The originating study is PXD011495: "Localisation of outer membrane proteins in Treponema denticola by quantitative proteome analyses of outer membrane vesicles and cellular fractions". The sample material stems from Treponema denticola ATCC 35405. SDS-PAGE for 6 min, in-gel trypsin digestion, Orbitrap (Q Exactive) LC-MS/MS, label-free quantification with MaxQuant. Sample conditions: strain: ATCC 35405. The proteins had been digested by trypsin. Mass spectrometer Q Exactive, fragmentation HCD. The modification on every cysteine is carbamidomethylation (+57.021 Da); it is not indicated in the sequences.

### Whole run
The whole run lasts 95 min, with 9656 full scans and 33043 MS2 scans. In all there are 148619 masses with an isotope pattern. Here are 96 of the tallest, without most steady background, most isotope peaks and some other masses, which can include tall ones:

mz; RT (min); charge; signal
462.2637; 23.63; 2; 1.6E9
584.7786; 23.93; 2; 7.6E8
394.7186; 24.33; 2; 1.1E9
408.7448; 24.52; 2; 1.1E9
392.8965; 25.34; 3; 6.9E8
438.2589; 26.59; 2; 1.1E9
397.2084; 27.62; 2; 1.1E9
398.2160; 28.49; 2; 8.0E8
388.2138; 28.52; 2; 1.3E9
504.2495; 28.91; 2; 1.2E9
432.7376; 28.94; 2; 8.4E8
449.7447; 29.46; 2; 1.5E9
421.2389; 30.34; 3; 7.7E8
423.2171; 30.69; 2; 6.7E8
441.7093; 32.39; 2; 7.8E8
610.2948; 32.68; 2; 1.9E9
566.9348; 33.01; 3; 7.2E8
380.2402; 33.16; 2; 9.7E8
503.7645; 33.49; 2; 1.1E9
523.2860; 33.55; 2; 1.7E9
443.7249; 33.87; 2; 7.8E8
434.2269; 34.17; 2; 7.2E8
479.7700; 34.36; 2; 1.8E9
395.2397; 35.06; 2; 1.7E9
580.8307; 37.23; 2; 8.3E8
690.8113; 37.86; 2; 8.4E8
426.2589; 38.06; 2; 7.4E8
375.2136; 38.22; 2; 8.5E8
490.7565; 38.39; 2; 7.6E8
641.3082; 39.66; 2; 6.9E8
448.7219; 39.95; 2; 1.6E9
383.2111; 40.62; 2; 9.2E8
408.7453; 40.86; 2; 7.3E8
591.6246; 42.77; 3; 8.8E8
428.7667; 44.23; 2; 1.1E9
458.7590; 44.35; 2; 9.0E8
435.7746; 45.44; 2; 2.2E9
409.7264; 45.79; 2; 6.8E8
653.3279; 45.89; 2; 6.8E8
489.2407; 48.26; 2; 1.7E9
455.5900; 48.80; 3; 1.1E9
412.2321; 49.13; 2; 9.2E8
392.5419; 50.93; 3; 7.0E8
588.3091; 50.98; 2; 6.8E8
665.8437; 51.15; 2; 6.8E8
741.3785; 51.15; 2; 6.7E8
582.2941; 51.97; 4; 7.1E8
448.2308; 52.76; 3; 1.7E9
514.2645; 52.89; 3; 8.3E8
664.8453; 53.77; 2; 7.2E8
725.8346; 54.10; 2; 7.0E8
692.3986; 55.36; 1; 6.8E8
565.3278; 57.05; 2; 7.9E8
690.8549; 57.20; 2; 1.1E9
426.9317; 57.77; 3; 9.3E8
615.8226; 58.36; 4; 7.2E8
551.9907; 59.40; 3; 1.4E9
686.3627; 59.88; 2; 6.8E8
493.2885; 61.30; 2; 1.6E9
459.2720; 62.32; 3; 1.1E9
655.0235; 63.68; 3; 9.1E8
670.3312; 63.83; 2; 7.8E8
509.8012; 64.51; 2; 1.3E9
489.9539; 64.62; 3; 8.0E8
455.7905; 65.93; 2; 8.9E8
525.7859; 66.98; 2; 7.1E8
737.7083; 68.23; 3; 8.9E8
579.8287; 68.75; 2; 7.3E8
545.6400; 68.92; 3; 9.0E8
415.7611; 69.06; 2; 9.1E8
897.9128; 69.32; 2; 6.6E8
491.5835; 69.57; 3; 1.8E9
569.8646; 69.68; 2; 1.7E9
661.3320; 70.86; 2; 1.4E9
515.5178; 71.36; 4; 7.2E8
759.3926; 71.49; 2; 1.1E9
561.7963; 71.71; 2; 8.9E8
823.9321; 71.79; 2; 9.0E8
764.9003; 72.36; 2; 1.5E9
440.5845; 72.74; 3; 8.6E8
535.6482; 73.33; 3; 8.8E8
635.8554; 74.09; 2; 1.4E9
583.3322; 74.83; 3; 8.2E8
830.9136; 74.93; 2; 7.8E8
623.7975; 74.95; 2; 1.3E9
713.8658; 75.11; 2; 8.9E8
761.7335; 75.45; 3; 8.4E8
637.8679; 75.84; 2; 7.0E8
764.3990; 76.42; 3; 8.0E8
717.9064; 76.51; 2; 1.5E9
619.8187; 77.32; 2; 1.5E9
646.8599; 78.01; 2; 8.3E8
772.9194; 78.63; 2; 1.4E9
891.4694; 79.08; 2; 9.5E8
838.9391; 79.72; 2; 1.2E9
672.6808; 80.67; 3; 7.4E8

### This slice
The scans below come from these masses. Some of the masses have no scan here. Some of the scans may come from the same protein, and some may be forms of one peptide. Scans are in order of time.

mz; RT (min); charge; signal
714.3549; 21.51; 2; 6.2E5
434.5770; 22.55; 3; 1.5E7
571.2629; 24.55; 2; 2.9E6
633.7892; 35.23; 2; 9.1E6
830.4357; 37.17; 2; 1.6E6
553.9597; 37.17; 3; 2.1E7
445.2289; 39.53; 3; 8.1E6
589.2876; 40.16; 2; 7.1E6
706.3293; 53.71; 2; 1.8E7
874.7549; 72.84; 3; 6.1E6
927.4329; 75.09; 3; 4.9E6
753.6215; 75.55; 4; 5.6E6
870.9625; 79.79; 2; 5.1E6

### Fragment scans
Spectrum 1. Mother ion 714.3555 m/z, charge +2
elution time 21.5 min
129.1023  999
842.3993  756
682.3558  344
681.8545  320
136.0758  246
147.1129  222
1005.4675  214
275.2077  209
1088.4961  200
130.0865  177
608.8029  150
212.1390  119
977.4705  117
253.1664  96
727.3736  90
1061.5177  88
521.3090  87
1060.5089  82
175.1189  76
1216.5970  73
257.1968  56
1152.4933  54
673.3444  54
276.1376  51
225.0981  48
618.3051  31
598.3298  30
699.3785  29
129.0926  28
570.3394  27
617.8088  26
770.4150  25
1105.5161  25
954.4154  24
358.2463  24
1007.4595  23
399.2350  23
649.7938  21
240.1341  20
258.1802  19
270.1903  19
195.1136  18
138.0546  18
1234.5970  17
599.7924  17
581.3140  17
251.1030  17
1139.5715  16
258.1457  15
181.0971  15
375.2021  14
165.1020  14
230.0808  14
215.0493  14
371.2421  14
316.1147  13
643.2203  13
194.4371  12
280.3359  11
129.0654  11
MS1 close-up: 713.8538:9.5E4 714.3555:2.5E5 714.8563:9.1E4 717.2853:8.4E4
Call: LREQAEDYM(ox)KK isolated at M+1
Posterior probability: 99%
Assignments:
mz,ion
129.10,y1-H2O
130.09,y1-NH3
136.08,Imm-Y
147.11,y1
253.17,b2-NH3
257.20,y2-H2O
258.18,y2-NH3
270.19,b2
275.21,y2
316.11,int(AED)
358.25,y3-CH4SO
371.24,a3
399.24,b3
521.31,y4-CH4SO
570.34,a5
598.33,b5
681.85,prec-CH4SO 2+
682.36,prec-CH4SO 2+ M+1
699.38,a6
727.37,b6
842.40,b7
977.47,a8
1005.47,b8
1088.50,b9-CH4SO
1152.49,b9
1216.60,b10-CH4SO

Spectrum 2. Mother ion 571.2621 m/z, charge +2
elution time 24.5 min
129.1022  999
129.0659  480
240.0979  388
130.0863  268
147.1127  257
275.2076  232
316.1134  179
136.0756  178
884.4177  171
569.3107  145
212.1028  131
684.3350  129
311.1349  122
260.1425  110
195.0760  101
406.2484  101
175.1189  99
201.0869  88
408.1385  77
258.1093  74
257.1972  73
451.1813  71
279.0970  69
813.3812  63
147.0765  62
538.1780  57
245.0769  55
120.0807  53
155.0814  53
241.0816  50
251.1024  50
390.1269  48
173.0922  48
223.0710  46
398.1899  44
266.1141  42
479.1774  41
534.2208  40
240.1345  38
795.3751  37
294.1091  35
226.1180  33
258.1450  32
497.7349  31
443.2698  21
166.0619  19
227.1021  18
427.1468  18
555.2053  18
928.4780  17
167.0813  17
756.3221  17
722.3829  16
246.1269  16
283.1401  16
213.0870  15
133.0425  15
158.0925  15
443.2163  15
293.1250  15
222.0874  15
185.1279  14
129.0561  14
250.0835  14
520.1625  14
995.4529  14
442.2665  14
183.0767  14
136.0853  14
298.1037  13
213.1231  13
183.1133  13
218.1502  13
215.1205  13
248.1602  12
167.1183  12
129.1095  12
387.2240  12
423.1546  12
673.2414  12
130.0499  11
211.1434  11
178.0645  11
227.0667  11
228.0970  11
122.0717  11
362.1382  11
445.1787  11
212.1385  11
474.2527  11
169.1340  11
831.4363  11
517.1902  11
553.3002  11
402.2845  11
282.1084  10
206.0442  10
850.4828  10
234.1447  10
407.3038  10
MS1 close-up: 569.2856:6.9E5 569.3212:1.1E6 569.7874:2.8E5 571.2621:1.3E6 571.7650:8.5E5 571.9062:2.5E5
Call: EQAEDYMKK
Posterior probability: 99%
Assignments:
mz,ion
129.10,y1-H2O
130.09,y1-NH3
136.08,Imm-Y
147.11,y1
240.10,b2-H2O
241.08,b2-NH3
257.20,y2-H2O
258.11,b2
275.21,y2
298.10,int(AED-H2O)
311.13,b3-H2O
316.11,int(AED)
390.13,int(EDY-H2O)
398.19,y6-H2O 2+
406.25,y3
408.14,int(EDY)
479.18,int(AEDY)
497.73,y8-H2O 2+
555.21,b5-H2O
569.31,y4
684.34,y5
795.38,y6-H2O
813.38,y6
884.42,y7
995.45,y8-NH3

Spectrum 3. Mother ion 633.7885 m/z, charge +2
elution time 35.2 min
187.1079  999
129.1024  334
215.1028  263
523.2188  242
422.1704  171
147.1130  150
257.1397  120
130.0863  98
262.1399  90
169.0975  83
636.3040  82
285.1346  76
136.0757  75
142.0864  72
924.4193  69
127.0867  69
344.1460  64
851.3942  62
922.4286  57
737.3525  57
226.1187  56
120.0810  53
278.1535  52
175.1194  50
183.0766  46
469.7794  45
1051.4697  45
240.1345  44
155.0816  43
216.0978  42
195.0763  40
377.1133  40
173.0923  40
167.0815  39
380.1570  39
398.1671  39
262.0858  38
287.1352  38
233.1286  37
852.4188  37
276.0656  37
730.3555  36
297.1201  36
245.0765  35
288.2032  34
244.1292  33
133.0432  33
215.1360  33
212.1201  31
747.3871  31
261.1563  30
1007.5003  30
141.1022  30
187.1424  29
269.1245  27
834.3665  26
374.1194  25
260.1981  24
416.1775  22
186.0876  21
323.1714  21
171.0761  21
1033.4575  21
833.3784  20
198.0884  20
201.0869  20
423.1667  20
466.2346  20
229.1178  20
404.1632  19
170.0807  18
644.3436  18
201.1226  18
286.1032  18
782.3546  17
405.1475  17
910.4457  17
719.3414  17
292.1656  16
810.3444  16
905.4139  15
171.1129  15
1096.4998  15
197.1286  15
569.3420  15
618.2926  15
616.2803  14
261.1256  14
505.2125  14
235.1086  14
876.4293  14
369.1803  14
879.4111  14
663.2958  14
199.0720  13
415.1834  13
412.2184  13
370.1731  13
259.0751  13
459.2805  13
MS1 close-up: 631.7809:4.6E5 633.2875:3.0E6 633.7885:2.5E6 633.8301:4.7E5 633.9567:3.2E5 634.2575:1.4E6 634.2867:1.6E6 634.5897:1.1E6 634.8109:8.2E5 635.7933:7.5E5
Call: DVEANTLTCDK isolated at M+1
Posterior probability: 99%
Assignments:
mz,ion
129.10,y1-H2O
130.09,y1-NH3
133.04,Imm-C(cam)
147.11,y1
173.09,int(EA-CO)
183.08,int(EA-H2O)
186.09,int(AN)
187.11,a2
198.09,int(NT-H2O)
201.09,int(EA)
201.12,int(VE-CO)
215.10,b2
216.10,int(NT)
229.12,int(VE)
244.13,y2-H2O
262.09,int(TC)
262.14,y2
269.12,int(ANT-H2O)
276.07,int(CD)
287.14,int(ANT)
344.15,b3
369.18,y6 2+
377.11,int(TCD)
404.16,y3-H2O
405.15,y3-NH3
415.18,b4
416.18,int(EANT)
422.17,y3
505.21,y4-H2O
523.22,y4
618.29,y5-H2O
636.30,y5
719.34,y6-H2O
737.35,y6
833.38,y7-H2O
834.37,y7-NH3
851.39,y7
922.43,y8
1033.46,y9-H2O
1051.47,y9

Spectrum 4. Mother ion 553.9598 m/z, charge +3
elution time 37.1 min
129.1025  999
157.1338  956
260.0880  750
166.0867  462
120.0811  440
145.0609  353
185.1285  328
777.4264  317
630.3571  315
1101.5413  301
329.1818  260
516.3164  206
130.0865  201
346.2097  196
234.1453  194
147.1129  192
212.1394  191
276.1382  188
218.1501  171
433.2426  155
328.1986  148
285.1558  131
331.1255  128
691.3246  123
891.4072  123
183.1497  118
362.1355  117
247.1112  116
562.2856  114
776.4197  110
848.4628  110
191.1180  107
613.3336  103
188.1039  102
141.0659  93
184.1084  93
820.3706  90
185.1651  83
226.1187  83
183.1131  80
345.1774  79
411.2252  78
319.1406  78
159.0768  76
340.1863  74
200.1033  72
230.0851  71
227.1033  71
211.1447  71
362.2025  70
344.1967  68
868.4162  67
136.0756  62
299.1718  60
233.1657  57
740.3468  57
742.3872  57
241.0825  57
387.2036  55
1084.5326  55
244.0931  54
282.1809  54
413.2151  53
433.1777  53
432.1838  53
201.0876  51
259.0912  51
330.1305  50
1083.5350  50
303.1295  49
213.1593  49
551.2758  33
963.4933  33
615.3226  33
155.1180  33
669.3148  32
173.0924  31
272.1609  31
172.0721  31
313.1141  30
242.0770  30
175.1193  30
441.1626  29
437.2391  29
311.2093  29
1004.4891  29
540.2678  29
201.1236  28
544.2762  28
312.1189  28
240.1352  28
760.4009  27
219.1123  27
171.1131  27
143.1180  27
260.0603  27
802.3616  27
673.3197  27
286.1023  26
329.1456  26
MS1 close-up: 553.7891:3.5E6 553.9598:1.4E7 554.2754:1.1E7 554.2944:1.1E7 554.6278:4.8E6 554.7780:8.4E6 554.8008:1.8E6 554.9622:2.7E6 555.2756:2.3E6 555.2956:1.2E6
Call: ALVM(ox)KPLAEEEAQSK
Posterior probability: 99%
Assignments:
mz,ion
129.10,y1-H2O
130.09,y1-NH3
147.11,y1
157.13,a2
173.09,y3-NH3 2+
185.13,b2
234.15,y2
282.18,int(PLA)
312.12,int(AEE-H2O)
329.15,int(EAQ)
330.13,int(AEE)
344.20,y3-H2O
345.18,y3-NH3
362.20,y3
411.23,int(PLAE)
433.24,y4
540.27,int(PLAEE)
544.28,y5-H2O
551.28,y10 2+
562.29,y5
615.32,y11 2+
673.32,y6-H2O
691.32,y6
802.36,y7-H2O
820.37,y7
891.41,y8
1004.49,y9
1083.54,y10-H2O
1084.53,y10-H2O M+1
1101.54,y10

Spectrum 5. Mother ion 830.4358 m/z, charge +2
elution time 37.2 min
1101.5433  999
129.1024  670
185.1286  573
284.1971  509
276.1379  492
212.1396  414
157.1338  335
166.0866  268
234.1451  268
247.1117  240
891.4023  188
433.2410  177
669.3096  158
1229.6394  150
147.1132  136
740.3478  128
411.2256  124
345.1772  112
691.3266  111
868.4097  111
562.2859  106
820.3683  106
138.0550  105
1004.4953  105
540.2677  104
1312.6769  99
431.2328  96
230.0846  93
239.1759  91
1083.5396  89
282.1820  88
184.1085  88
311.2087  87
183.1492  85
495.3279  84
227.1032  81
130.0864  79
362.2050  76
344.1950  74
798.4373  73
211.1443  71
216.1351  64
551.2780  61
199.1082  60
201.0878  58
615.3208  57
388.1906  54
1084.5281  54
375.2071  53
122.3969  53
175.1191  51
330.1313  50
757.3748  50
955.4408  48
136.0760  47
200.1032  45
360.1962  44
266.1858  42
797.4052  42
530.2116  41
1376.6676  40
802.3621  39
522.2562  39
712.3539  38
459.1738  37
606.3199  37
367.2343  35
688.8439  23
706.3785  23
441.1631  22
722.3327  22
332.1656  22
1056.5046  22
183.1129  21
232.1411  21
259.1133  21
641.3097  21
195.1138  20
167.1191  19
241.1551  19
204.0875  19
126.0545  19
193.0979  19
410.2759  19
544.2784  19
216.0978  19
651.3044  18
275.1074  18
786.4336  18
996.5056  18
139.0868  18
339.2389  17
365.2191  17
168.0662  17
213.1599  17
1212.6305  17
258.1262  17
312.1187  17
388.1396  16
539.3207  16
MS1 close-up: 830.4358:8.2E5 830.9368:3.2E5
Same neutral mass as scan 4, at another charge and at about the same time. Shared peaks include scan 4's y5, y6, y7, y8, y9, y10, y10 2+ and y11 2+.
Call: ALVM(ox)KPLAEEEAQSK
Posterior probability: 99%
Assignments:
mz,ion
129.10,y1-H2O
130.09,y1-NH3
147.11,y1
157.13,a2
167.12,b2-H2O
183.15,int(PL-CO)
185.13,b2
200.10,int(AQ)
201.09,int(AE)
211.14,int(PL)
213.16,int(LV)
216.10,int(QS)
216.14,y2-H2O
234.15,y2
247.11,int(VM(ox))
266.19,b3-H2O
276.14,int(M(ox)K)
282.18,int(PLA)
284.20,b3
312.12,int(AEE-H2O)
330.13,int(AEE)
339.24,int(KPL)
344.20,y3-H2O
345.18,y3-NH3
360.20,int(LVM(ox))
362.21,y3
367.23,b4-CH4SO
375.21,int(VM(ox)K)
410.28,int(KPLA)
411.23,int(PLAE)
431.23,b4
433.24,y4
459.17,int(AEEE)
495.33,b5-CH4SO
540.27,int(PLAEE)
544.28,y5-H2O
551.28,y10 2+
562.29,y5
606.32,y11-H2O 2+
615.32,y11 2+
669.31,int(PLAEEE)
688.84,y12 2+
691.33,y6
798.44,prec-CH4SO 2+
802.36,y7-H2O
820.37,y7
891.40,y8
1004.50,y9
1083.54,y10-H2O
1101.54,y10
1229.64,y11
1312.68,y12-CH4SO
1376.67,y12

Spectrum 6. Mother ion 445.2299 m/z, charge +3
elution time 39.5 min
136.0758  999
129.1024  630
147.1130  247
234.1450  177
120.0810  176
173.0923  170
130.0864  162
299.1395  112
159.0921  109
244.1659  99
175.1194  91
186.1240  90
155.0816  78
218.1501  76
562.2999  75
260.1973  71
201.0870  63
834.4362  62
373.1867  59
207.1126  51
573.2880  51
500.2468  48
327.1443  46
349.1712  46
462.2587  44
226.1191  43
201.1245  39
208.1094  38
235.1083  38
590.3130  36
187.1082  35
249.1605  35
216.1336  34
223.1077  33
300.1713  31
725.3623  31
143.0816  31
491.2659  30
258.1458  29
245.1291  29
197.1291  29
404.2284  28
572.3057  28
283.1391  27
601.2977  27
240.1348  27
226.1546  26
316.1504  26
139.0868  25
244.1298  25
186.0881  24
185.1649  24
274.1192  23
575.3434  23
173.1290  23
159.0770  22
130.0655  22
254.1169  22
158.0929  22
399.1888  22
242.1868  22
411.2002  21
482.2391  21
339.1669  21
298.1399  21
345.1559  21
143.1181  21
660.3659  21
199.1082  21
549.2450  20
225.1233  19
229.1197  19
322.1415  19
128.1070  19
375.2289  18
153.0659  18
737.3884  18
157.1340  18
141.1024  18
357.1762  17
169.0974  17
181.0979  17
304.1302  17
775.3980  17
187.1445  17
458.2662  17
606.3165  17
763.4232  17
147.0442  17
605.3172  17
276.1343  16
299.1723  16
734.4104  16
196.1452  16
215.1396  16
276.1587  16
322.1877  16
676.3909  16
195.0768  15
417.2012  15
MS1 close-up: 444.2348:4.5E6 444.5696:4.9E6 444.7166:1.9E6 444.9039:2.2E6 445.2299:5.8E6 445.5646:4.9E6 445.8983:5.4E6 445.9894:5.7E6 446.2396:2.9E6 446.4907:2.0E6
Call: AEGKNPFQLDSK
Posterior probability: 99%
Assignments:
mz,ion
120.08,Imm-F
129.10,y1-H2O
130.09,y1-NH3
147.11,y1
173.09,a2
201.09,b2
216.13,y2-H2O
234.15,y2
298.14,int(LDS-H2O)
316.15,int(LDS)
349.17,y3
357.18,int(QLD)
373.19,int(PFQ)
462.26,y4
482.24,b5-H2O
500.25,b5
572.31,y5-H2O
573.29,y5-NH3
590.31,y5
601.30,int(PFQLD)
737.39,y6
834.44,y7

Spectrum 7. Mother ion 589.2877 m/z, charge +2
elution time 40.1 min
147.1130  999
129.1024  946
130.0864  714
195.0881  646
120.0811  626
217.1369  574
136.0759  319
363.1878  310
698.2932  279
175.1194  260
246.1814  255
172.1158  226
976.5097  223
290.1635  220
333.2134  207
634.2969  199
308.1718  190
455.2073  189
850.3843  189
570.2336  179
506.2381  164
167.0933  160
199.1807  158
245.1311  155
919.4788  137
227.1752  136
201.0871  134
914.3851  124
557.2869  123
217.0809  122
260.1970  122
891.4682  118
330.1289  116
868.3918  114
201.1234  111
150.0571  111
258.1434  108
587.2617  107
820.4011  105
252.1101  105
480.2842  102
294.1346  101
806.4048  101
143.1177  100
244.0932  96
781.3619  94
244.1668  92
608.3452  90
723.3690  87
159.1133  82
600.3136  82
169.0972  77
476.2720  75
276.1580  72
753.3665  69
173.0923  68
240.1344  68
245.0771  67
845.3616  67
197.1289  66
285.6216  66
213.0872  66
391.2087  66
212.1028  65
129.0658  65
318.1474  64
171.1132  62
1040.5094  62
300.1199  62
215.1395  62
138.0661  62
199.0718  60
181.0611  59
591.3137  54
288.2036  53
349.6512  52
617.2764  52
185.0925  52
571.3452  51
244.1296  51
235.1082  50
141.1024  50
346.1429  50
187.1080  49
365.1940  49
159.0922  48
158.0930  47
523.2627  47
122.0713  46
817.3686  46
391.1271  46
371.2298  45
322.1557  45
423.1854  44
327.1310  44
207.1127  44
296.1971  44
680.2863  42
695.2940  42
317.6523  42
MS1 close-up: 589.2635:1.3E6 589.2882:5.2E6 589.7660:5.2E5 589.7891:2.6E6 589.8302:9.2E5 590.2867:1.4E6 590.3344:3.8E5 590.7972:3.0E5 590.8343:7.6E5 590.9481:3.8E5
Call: HGLM(ox)DQFSVK
Posterior probability: 99%
Assignments:
mz,ion
120.08,Imm-F
129.10,y1-H2O
130.09,y1-NH3
147.11,y1
167.09,a2
195.09,b2
246.18,y2
285.62,b5 2+
290.16,b3-H2O
308.17,b3
318.15,int(GLM(ox))
333.21,y3
349.65,b6 2+
391.13,int(M(ox)DQ)
391.21,b4-CH4SO
423.19,b7 2+
455.21,b4
480.28,y4
506.24,b5-CH4SO
557.29,prec-CH4SO 2+
570.23,b5
591.31,y5-NH3
608.35,y5
634.30,b6-CH4SO
680.29,b6-H2O
698.29,b6
723.37,y6
781.36,b7-CH4SO
806.40,y7-CH4SO
817.37,a7
845.36,b7
868.39,b8-CH4SO
914.39,b8-H2O
976.51,y9-CH4SO
1040.51,y9

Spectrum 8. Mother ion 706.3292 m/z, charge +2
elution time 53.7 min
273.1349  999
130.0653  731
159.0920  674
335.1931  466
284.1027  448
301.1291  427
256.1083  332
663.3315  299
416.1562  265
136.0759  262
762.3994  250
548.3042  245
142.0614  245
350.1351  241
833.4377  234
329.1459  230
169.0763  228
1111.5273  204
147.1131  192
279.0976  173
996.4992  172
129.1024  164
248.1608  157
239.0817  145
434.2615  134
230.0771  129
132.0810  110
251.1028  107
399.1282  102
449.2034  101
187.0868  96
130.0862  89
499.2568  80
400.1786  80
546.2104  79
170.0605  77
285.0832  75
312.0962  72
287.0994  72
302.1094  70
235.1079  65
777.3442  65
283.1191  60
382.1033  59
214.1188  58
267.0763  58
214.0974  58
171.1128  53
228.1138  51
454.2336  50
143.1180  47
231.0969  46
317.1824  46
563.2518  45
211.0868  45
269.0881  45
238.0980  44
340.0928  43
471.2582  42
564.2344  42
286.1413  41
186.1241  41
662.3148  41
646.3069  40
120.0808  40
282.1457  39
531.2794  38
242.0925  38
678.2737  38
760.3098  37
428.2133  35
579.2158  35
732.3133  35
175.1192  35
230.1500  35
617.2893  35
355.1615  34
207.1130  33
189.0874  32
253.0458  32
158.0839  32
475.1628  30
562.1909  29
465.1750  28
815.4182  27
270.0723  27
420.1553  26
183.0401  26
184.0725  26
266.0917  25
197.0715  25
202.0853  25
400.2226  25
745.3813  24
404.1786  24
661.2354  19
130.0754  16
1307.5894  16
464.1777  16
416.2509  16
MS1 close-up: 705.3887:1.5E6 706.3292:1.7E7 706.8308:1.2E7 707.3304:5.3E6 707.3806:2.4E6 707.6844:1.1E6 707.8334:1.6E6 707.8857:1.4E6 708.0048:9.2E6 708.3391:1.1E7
Call: NWDYAVDNVSTK
Posterior probability: 99%
Assignments:
mz,ion
129.10,y1-H2O
130.09,y1-NH3
136.08,Imm-Y
143.12,int(AV-CO)
147.11,y1
159.09,Imm-W
171.11,int(AV)
186.12,int(NV-CO)
189.09,int(ST)
207.11,int(YA-CO)
214.12,int(NV)
230.08,int(DN)
230.15,y2-H2O
235.11,int(YA)
248.16,y2
251.10,int(DY-CO)
273.13,a2
279.10,int(DY)
283.12,b2-H2O
284.10,b2-NH3
286.14,int(AVD)
301.13,b2
317.18,y3-H2O
329.15,int(VDN)
335.19,y3
350.14,int(DYA)
399.13,b3-NH3
416.16,b3
416.25,y4-H2O
428.21,int(VDNV)
434.26,y4
449.20,int(DYAV)
465.18,int(WDY)
531.28,y5-NH3
548.30,y5
562.19,b4-NH3
579.22,b4
646.31,y6-NH3
663.33,y6
762.40,y7
833.44,y8
996.50,y9
1111.53,y10

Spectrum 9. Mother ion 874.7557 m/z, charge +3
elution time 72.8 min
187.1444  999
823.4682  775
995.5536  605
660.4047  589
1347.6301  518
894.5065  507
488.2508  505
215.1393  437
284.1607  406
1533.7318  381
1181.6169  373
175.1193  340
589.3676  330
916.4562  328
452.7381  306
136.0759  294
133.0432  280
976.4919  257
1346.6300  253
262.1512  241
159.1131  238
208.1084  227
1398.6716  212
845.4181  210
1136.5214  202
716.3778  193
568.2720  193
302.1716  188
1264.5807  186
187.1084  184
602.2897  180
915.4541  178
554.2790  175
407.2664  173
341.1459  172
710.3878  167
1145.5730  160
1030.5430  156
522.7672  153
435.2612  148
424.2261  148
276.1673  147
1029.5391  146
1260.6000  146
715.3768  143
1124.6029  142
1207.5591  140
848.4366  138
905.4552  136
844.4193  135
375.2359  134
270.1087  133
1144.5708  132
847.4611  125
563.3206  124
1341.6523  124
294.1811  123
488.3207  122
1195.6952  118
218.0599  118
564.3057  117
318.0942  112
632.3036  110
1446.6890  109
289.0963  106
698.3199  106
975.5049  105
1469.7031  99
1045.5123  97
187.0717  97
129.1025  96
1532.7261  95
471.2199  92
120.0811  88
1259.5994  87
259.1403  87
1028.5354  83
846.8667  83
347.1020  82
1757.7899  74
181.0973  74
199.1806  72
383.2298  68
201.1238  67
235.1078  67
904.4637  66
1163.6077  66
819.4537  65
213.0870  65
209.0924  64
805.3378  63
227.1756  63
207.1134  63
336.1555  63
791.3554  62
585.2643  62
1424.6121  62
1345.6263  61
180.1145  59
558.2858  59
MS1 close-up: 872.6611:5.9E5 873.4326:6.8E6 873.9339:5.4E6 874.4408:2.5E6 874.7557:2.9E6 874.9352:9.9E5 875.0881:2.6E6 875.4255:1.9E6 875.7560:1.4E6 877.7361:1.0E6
Call: QPLLEFHGACAGCGETAYATLVTR
Posterior probability: 99%
Assignments:
mz,ion
120.08,Imm-F
133.04,Imm-C(cam)
136.08,Imm-Y
175.12,y1
187.07,int(GE)
199.18,int(LL-CO)
201.12,int(VT)
207.11,int(AY-CO)
208.11,b2-H2O
209.09,b2-NH3
218.06,int(GC)
227.18,int(LL)
235.11,int(AY)
259.14,y2-NH3
276.17,y2
289.10,int(GAC)
336.16,int(TAY)
347.10,int(CGE)
375.24,y3
424.23,b7-H2O 2+
435.26,b4-NH3
452.74,b8-H2O 2+
488.32,y4
563.32,b5-H2O
564.31,b5-NH3
568.27,b10-H2O 2+
589.37,y5
632.30,b12-H2O 2+
660.40,y6
710.39,b6-H2O
823.47,y7
848.44,b7-NH3
894.51,y8
904.46,b8-H2O
905.46,b8-NH3
975.50,b9-H2O
976.49,b9-NH3
995.55,y9
1124.60,y10
1136.52,b10-NH3
1163.61,y11-H2O
1181.62,y11
1207.56,b11-NH3
1264.58,b12-NH3
1341.65,y12
1398.67,y13
1424.61,b13-NH3
1469.70,y14
1757.79,y17
Apparently also in the isolation window: TISVSDDLAELNPESR/2 at m/z 873.43, with b2 215.14, y2 262.15, b3 302.17, y4 488.25, y5 602.29, y6 715.38, y7 844.42, y8 915.45, y9 1028.54, b11 1144.57, y12 1345.63

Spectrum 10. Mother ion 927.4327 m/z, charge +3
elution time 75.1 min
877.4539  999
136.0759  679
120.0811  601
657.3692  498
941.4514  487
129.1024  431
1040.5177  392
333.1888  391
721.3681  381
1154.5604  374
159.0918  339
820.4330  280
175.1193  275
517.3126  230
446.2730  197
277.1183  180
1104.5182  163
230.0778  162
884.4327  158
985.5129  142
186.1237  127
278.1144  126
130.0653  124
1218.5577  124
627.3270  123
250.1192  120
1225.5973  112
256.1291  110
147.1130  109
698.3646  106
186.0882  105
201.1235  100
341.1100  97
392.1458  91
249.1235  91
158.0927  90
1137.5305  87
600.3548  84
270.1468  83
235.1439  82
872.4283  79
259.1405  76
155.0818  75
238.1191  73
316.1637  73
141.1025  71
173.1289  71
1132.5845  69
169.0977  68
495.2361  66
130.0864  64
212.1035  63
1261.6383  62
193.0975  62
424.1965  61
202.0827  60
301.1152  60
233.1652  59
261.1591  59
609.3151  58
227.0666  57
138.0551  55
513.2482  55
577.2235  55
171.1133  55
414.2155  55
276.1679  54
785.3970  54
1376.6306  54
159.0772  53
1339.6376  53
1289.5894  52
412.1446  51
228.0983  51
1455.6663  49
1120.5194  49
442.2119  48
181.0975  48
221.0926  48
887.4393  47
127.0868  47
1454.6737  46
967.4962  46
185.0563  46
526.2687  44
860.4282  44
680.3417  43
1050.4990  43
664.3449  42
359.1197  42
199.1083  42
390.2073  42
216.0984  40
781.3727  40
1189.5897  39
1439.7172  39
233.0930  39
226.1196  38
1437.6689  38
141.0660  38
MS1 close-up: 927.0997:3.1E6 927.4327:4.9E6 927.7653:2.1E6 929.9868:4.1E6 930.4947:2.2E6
Call: GKGPTWASSLFEDNANYGYGM(ox)ALGTR isolated at M+1
Posterior probability: 98%
Assignments:
mz,ion
120.08,Imm-F
127.09,int(GP-CO)
136.08,Imm-Y
141.07,int(AS-H2O)
155.08,int(GP)
158.09,y1-NH3
159.08,int(AS)
159.09,Imm-W
169.10,b2-NH3
171.11,int(LG)
173.13,int(SL-CO)
175.12,y1
181.10,int(PT-H2O)
186.09,int(NA)
186.12,b2
193.10,int(YG-CO)
199.11,int(PT)
201.12,int(SL)
202.08,int(DN-CO)
221.09,int(YG)
226.12,b3-NH3
230.08,int(DN)
233.17,int(LF-CO)
238.12,int(GPT-H2O)
249.12,int(FE-CO)
250.12,int(NY-CO)
256.13,int(GPT)
259.14,y2-NH3
261.16,int(LF)
276.17,y2
277.12,int(FE)
278.11,int(NY)
301.12,int(DNA)
316.16,y3-NH3
333.19,y3
341.11,int(EDN-H2O)
359.12,int(EDN)
392.15,int(FED)
442.21,int(GPTW)
446.27,y4
517.31,y5
609.32,b6-H2O
627.33,b6
657.37,y7-CH4SO
664.34,y6
698.36,b7
721.37,y7
781.37,b15 2+
785.40,b8
820.43,y8-CH4SO
872.43,b9
877.45,y9-CH4SO
884.43,y8
941.45,y9
967.50,b10-H2O
985.51,b10
1040.52,y10-CH4SO
1104.52,y10
1132.58,b11
1154.56,y11-CH4SO
1218.56,y11
1225.60,y12-CH4SO
1289.59,y12
1339.64,y13-CH4SO
1454.67,y14-CH4SO
1455.67,y14-CH4SO M+1

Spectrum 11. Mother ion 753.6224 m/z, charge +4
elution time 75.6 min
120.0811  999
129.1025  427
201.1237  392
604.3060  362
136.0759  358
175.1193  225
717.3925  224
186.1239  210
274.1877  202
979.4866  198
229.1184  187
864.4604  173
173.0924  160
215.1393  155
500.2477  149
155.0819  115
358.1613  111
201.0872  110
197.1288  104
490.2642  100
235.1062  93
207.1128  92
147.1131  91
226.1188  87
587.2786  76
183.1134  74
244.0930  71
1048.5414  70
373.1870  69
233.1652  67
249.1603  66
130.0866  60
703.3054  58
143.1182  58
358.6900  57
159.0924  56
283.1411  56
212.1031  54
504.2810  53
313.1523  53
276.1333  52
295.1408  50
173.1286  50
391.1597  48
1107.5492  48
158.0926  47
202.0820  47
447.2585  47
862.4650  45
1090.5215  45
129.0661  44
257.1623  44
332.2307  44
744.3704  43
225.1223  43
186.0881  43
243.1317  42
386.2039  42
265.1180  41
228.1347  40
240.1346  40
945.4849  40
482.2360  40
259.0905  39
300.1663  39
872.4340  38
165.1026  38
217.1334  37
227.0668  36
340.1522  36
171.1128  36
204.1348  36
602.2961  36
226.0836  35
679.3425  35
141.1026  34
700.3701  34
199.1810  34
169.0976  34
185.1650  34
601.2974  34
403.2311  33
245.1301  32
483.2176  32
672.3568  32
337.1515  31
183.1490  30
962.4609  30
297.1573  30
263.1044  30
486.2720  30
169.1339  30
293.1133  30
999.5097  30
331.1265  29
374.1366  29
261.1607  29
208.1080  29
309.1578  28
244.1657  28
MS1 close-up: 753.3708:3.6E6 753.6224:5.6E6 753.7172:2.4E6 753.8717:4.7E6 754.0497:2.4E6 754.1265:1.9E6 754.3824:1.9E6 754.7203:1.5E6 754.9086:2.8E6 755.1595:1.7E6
Call: AEGKNPFQLDSKEPGASFQDFINSEVR isolated at M+1
Posterior probability: 99%
Assignments:
mz,ion
120.08,Imm-F
129.07,int(GA)
155.08,int(PG)
158.09,y1-NH3
173.09,a2
175.12,y1
186.12,int(GK)
201.09,b2
201.12,int(LD-CO)
202.08,int(NS)
207.11,int(SF-CO)
212.10,int(NP)
217.13,int(PF-CO)
226.12,int(PGA)
228.13,int(IN)
229.12,int(LD)
233.17,int(FI-CO)
235.11,int(SF)
244.09,int(QD)
245.13,int(PF)
257.16,y2-NH3
261.16,int(FI)
263.10,int(DF)
274.19,y2
276.13,int(FQ)
300.17,int(GKN)
313.15,int(PGAS)
331.13,int(NSE)
373.19,int(PFQ)
386.20,b4
391.16,int(FQD)
403.23,y3
483.22,b5-NH3
486.27,int(PFQL)
490.26,y4
500.25,b5
587.28,y5-NH3
601.30,int(PFQLD)
602.30,int(PFQLD) M+1
604.31,y5
700.37,y6-NH3
717.39,y6
744.37,b7
864.46,y7
872.43,b8
962.46,y8-NH3
979.49,y8
1090.52,y9-NH3
1107.55,y9

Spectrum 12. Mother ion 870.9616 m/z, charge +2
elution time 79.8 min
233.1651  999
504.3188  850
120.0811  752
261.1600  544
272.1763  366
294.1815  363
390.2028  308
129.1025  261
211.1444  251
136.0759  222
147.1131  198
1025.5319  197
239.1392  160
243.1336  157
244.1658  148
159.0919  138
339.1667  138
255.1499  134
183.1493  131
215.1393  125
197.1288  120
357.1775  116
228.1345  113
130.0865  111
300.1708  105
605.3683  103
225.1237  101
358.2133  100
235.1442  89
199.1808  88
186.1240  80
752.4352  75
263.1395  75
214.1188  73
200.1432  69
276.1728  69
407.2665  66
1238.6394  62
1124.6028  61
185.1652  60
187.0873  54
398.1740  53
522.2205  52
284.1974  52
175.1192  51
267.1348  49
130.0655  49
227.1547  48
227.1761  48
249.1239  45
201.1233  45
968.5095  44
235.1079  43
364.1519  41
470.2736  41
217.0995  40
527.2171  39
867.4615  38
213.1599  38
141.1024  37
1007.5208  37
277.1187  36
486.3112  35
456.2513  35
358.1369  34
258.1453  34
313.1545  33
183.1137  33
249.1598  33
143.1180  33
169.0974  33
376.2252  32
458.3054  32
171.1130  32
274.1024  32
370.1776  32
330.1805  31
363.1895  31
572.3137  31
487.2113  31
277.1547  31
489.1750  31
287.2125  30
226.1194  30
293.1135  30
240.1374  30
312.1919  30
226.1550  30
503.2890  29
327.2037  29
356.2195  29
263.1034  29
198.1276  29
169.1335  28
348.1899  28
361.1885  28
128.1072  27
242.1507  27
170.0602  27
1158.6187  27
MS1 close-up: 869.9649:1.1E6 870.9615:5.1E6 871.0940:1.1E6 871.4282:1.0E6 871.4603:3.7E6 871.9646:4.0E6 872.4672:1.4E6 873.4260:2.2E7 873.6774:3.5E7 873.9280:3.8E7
Call: FIELNVGTDFTPLFK
Posterior probability: 99%
Assignments:
mz,ion
120.08,Imm-F
129.10,y1-H2O
130.09,y1-NH3
147.11,y1
183.15,int(PL-CO)
186.12,int(NV-CO)
211.14,int(PL)
214.12,int(NV)
215.14,int(IE-CO)
225.12,int(IE-H2O)
228.13,int(LN)
233.17,a2
235.11,int(DF-CO)
243.13,int(IE)
249.12,int(FT)
258.15,int(VGT)
261.16,b2
263.10,int(DF)
274.10,int(GTD)
276.17,y2-H2O
277.15,y2-NH3
294.18,y2
312.19,int(TPL)
327.20,int(LNV)
339.17,int(ELN-H2O)
356.22,int(IEL)
357.18,int(ELN)
358.21,int(PLF)
364.15,int(TDF)
390.20,b3
407.27,y3
486.31,y4-H2O
503.29,b4
504.32,y4
605.37,y5
752.44,y6
867.46,y7
968.51,y8
1007.52,y9-H2O
1025.53,y9
1124.60,y10
1238.64,y11

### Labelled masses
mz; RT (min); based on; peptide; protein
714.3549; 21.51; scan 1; LREQAEDYM(ox)KK isolated at M+1; Pyruvate-ferredoxin oxidoreductase (Q73KL9)
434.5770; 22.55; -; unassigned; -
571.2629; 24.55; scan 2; EQAEDYMKK; Pyruvate-ferredoxin oxidoreductase (Q73KL9)
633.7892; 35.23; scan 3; DVEANTLTCDK isolated at M+1; Pyruvate-ferredoxin oxidoreductase (Q73KL9)
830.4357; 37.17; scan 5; ALVM(ox)KPLAEEEAQSK; Pyruvate-ferredoxin oxidoreductase (Q73KL9)
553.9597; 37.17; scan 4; ALVM(ox)KPLAEEEAQSK; Pyruvate-ferredoxin oxidoreductase (Q73KL9)
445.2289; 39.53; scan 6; AEGKNPFQLDSK; Pyruvate-ferredoxin oxidoreductase (Q73KL9)
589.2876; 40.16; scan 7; HGLM(ox)DQFSVK; Pyruvate-ferredoxin oxidoreductase (Q73KL9)
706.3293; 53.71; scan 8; NWDYAVDNVSTK; Pyruvate-ferredoxin oxidoreductase (Q73KL9)
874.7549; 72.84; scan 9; QPLLEFHGACAGCGETAYATLVTR; Pyruvate-ferredoxin oxidoreductase (Q73KL9)
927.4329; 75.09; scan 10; GKGPTWASSLFEDNANYGYGM(ox)ALGTR isolated at M+1; Pyruvate-ferredoxin oxidoreductase (Q73KL9)
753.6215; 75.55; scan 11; AEGKNPFQLDSKEPGASFQDFINSEVR isolated at M+1; Pyruvate-ferredoxin oxidoreductase (Q73KL9)
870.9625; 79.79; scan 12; FIELNVGTDFTPLFK; Pyruvate-ferredoxin oxidoreductase (Q73KL9)

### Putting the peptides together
- Scans 1, 2, 3, 4, 5, 6, 7, 8, 9, 10, 11 and 12: 11 peptides of Pyruvate-ferredoxin oxidoreductase (TDE_2198, Q73KL9). These scans cover residues 761-797, 803-826, 859-884, 886-911, 919-929 and 1140-1166 of its 1201 residues.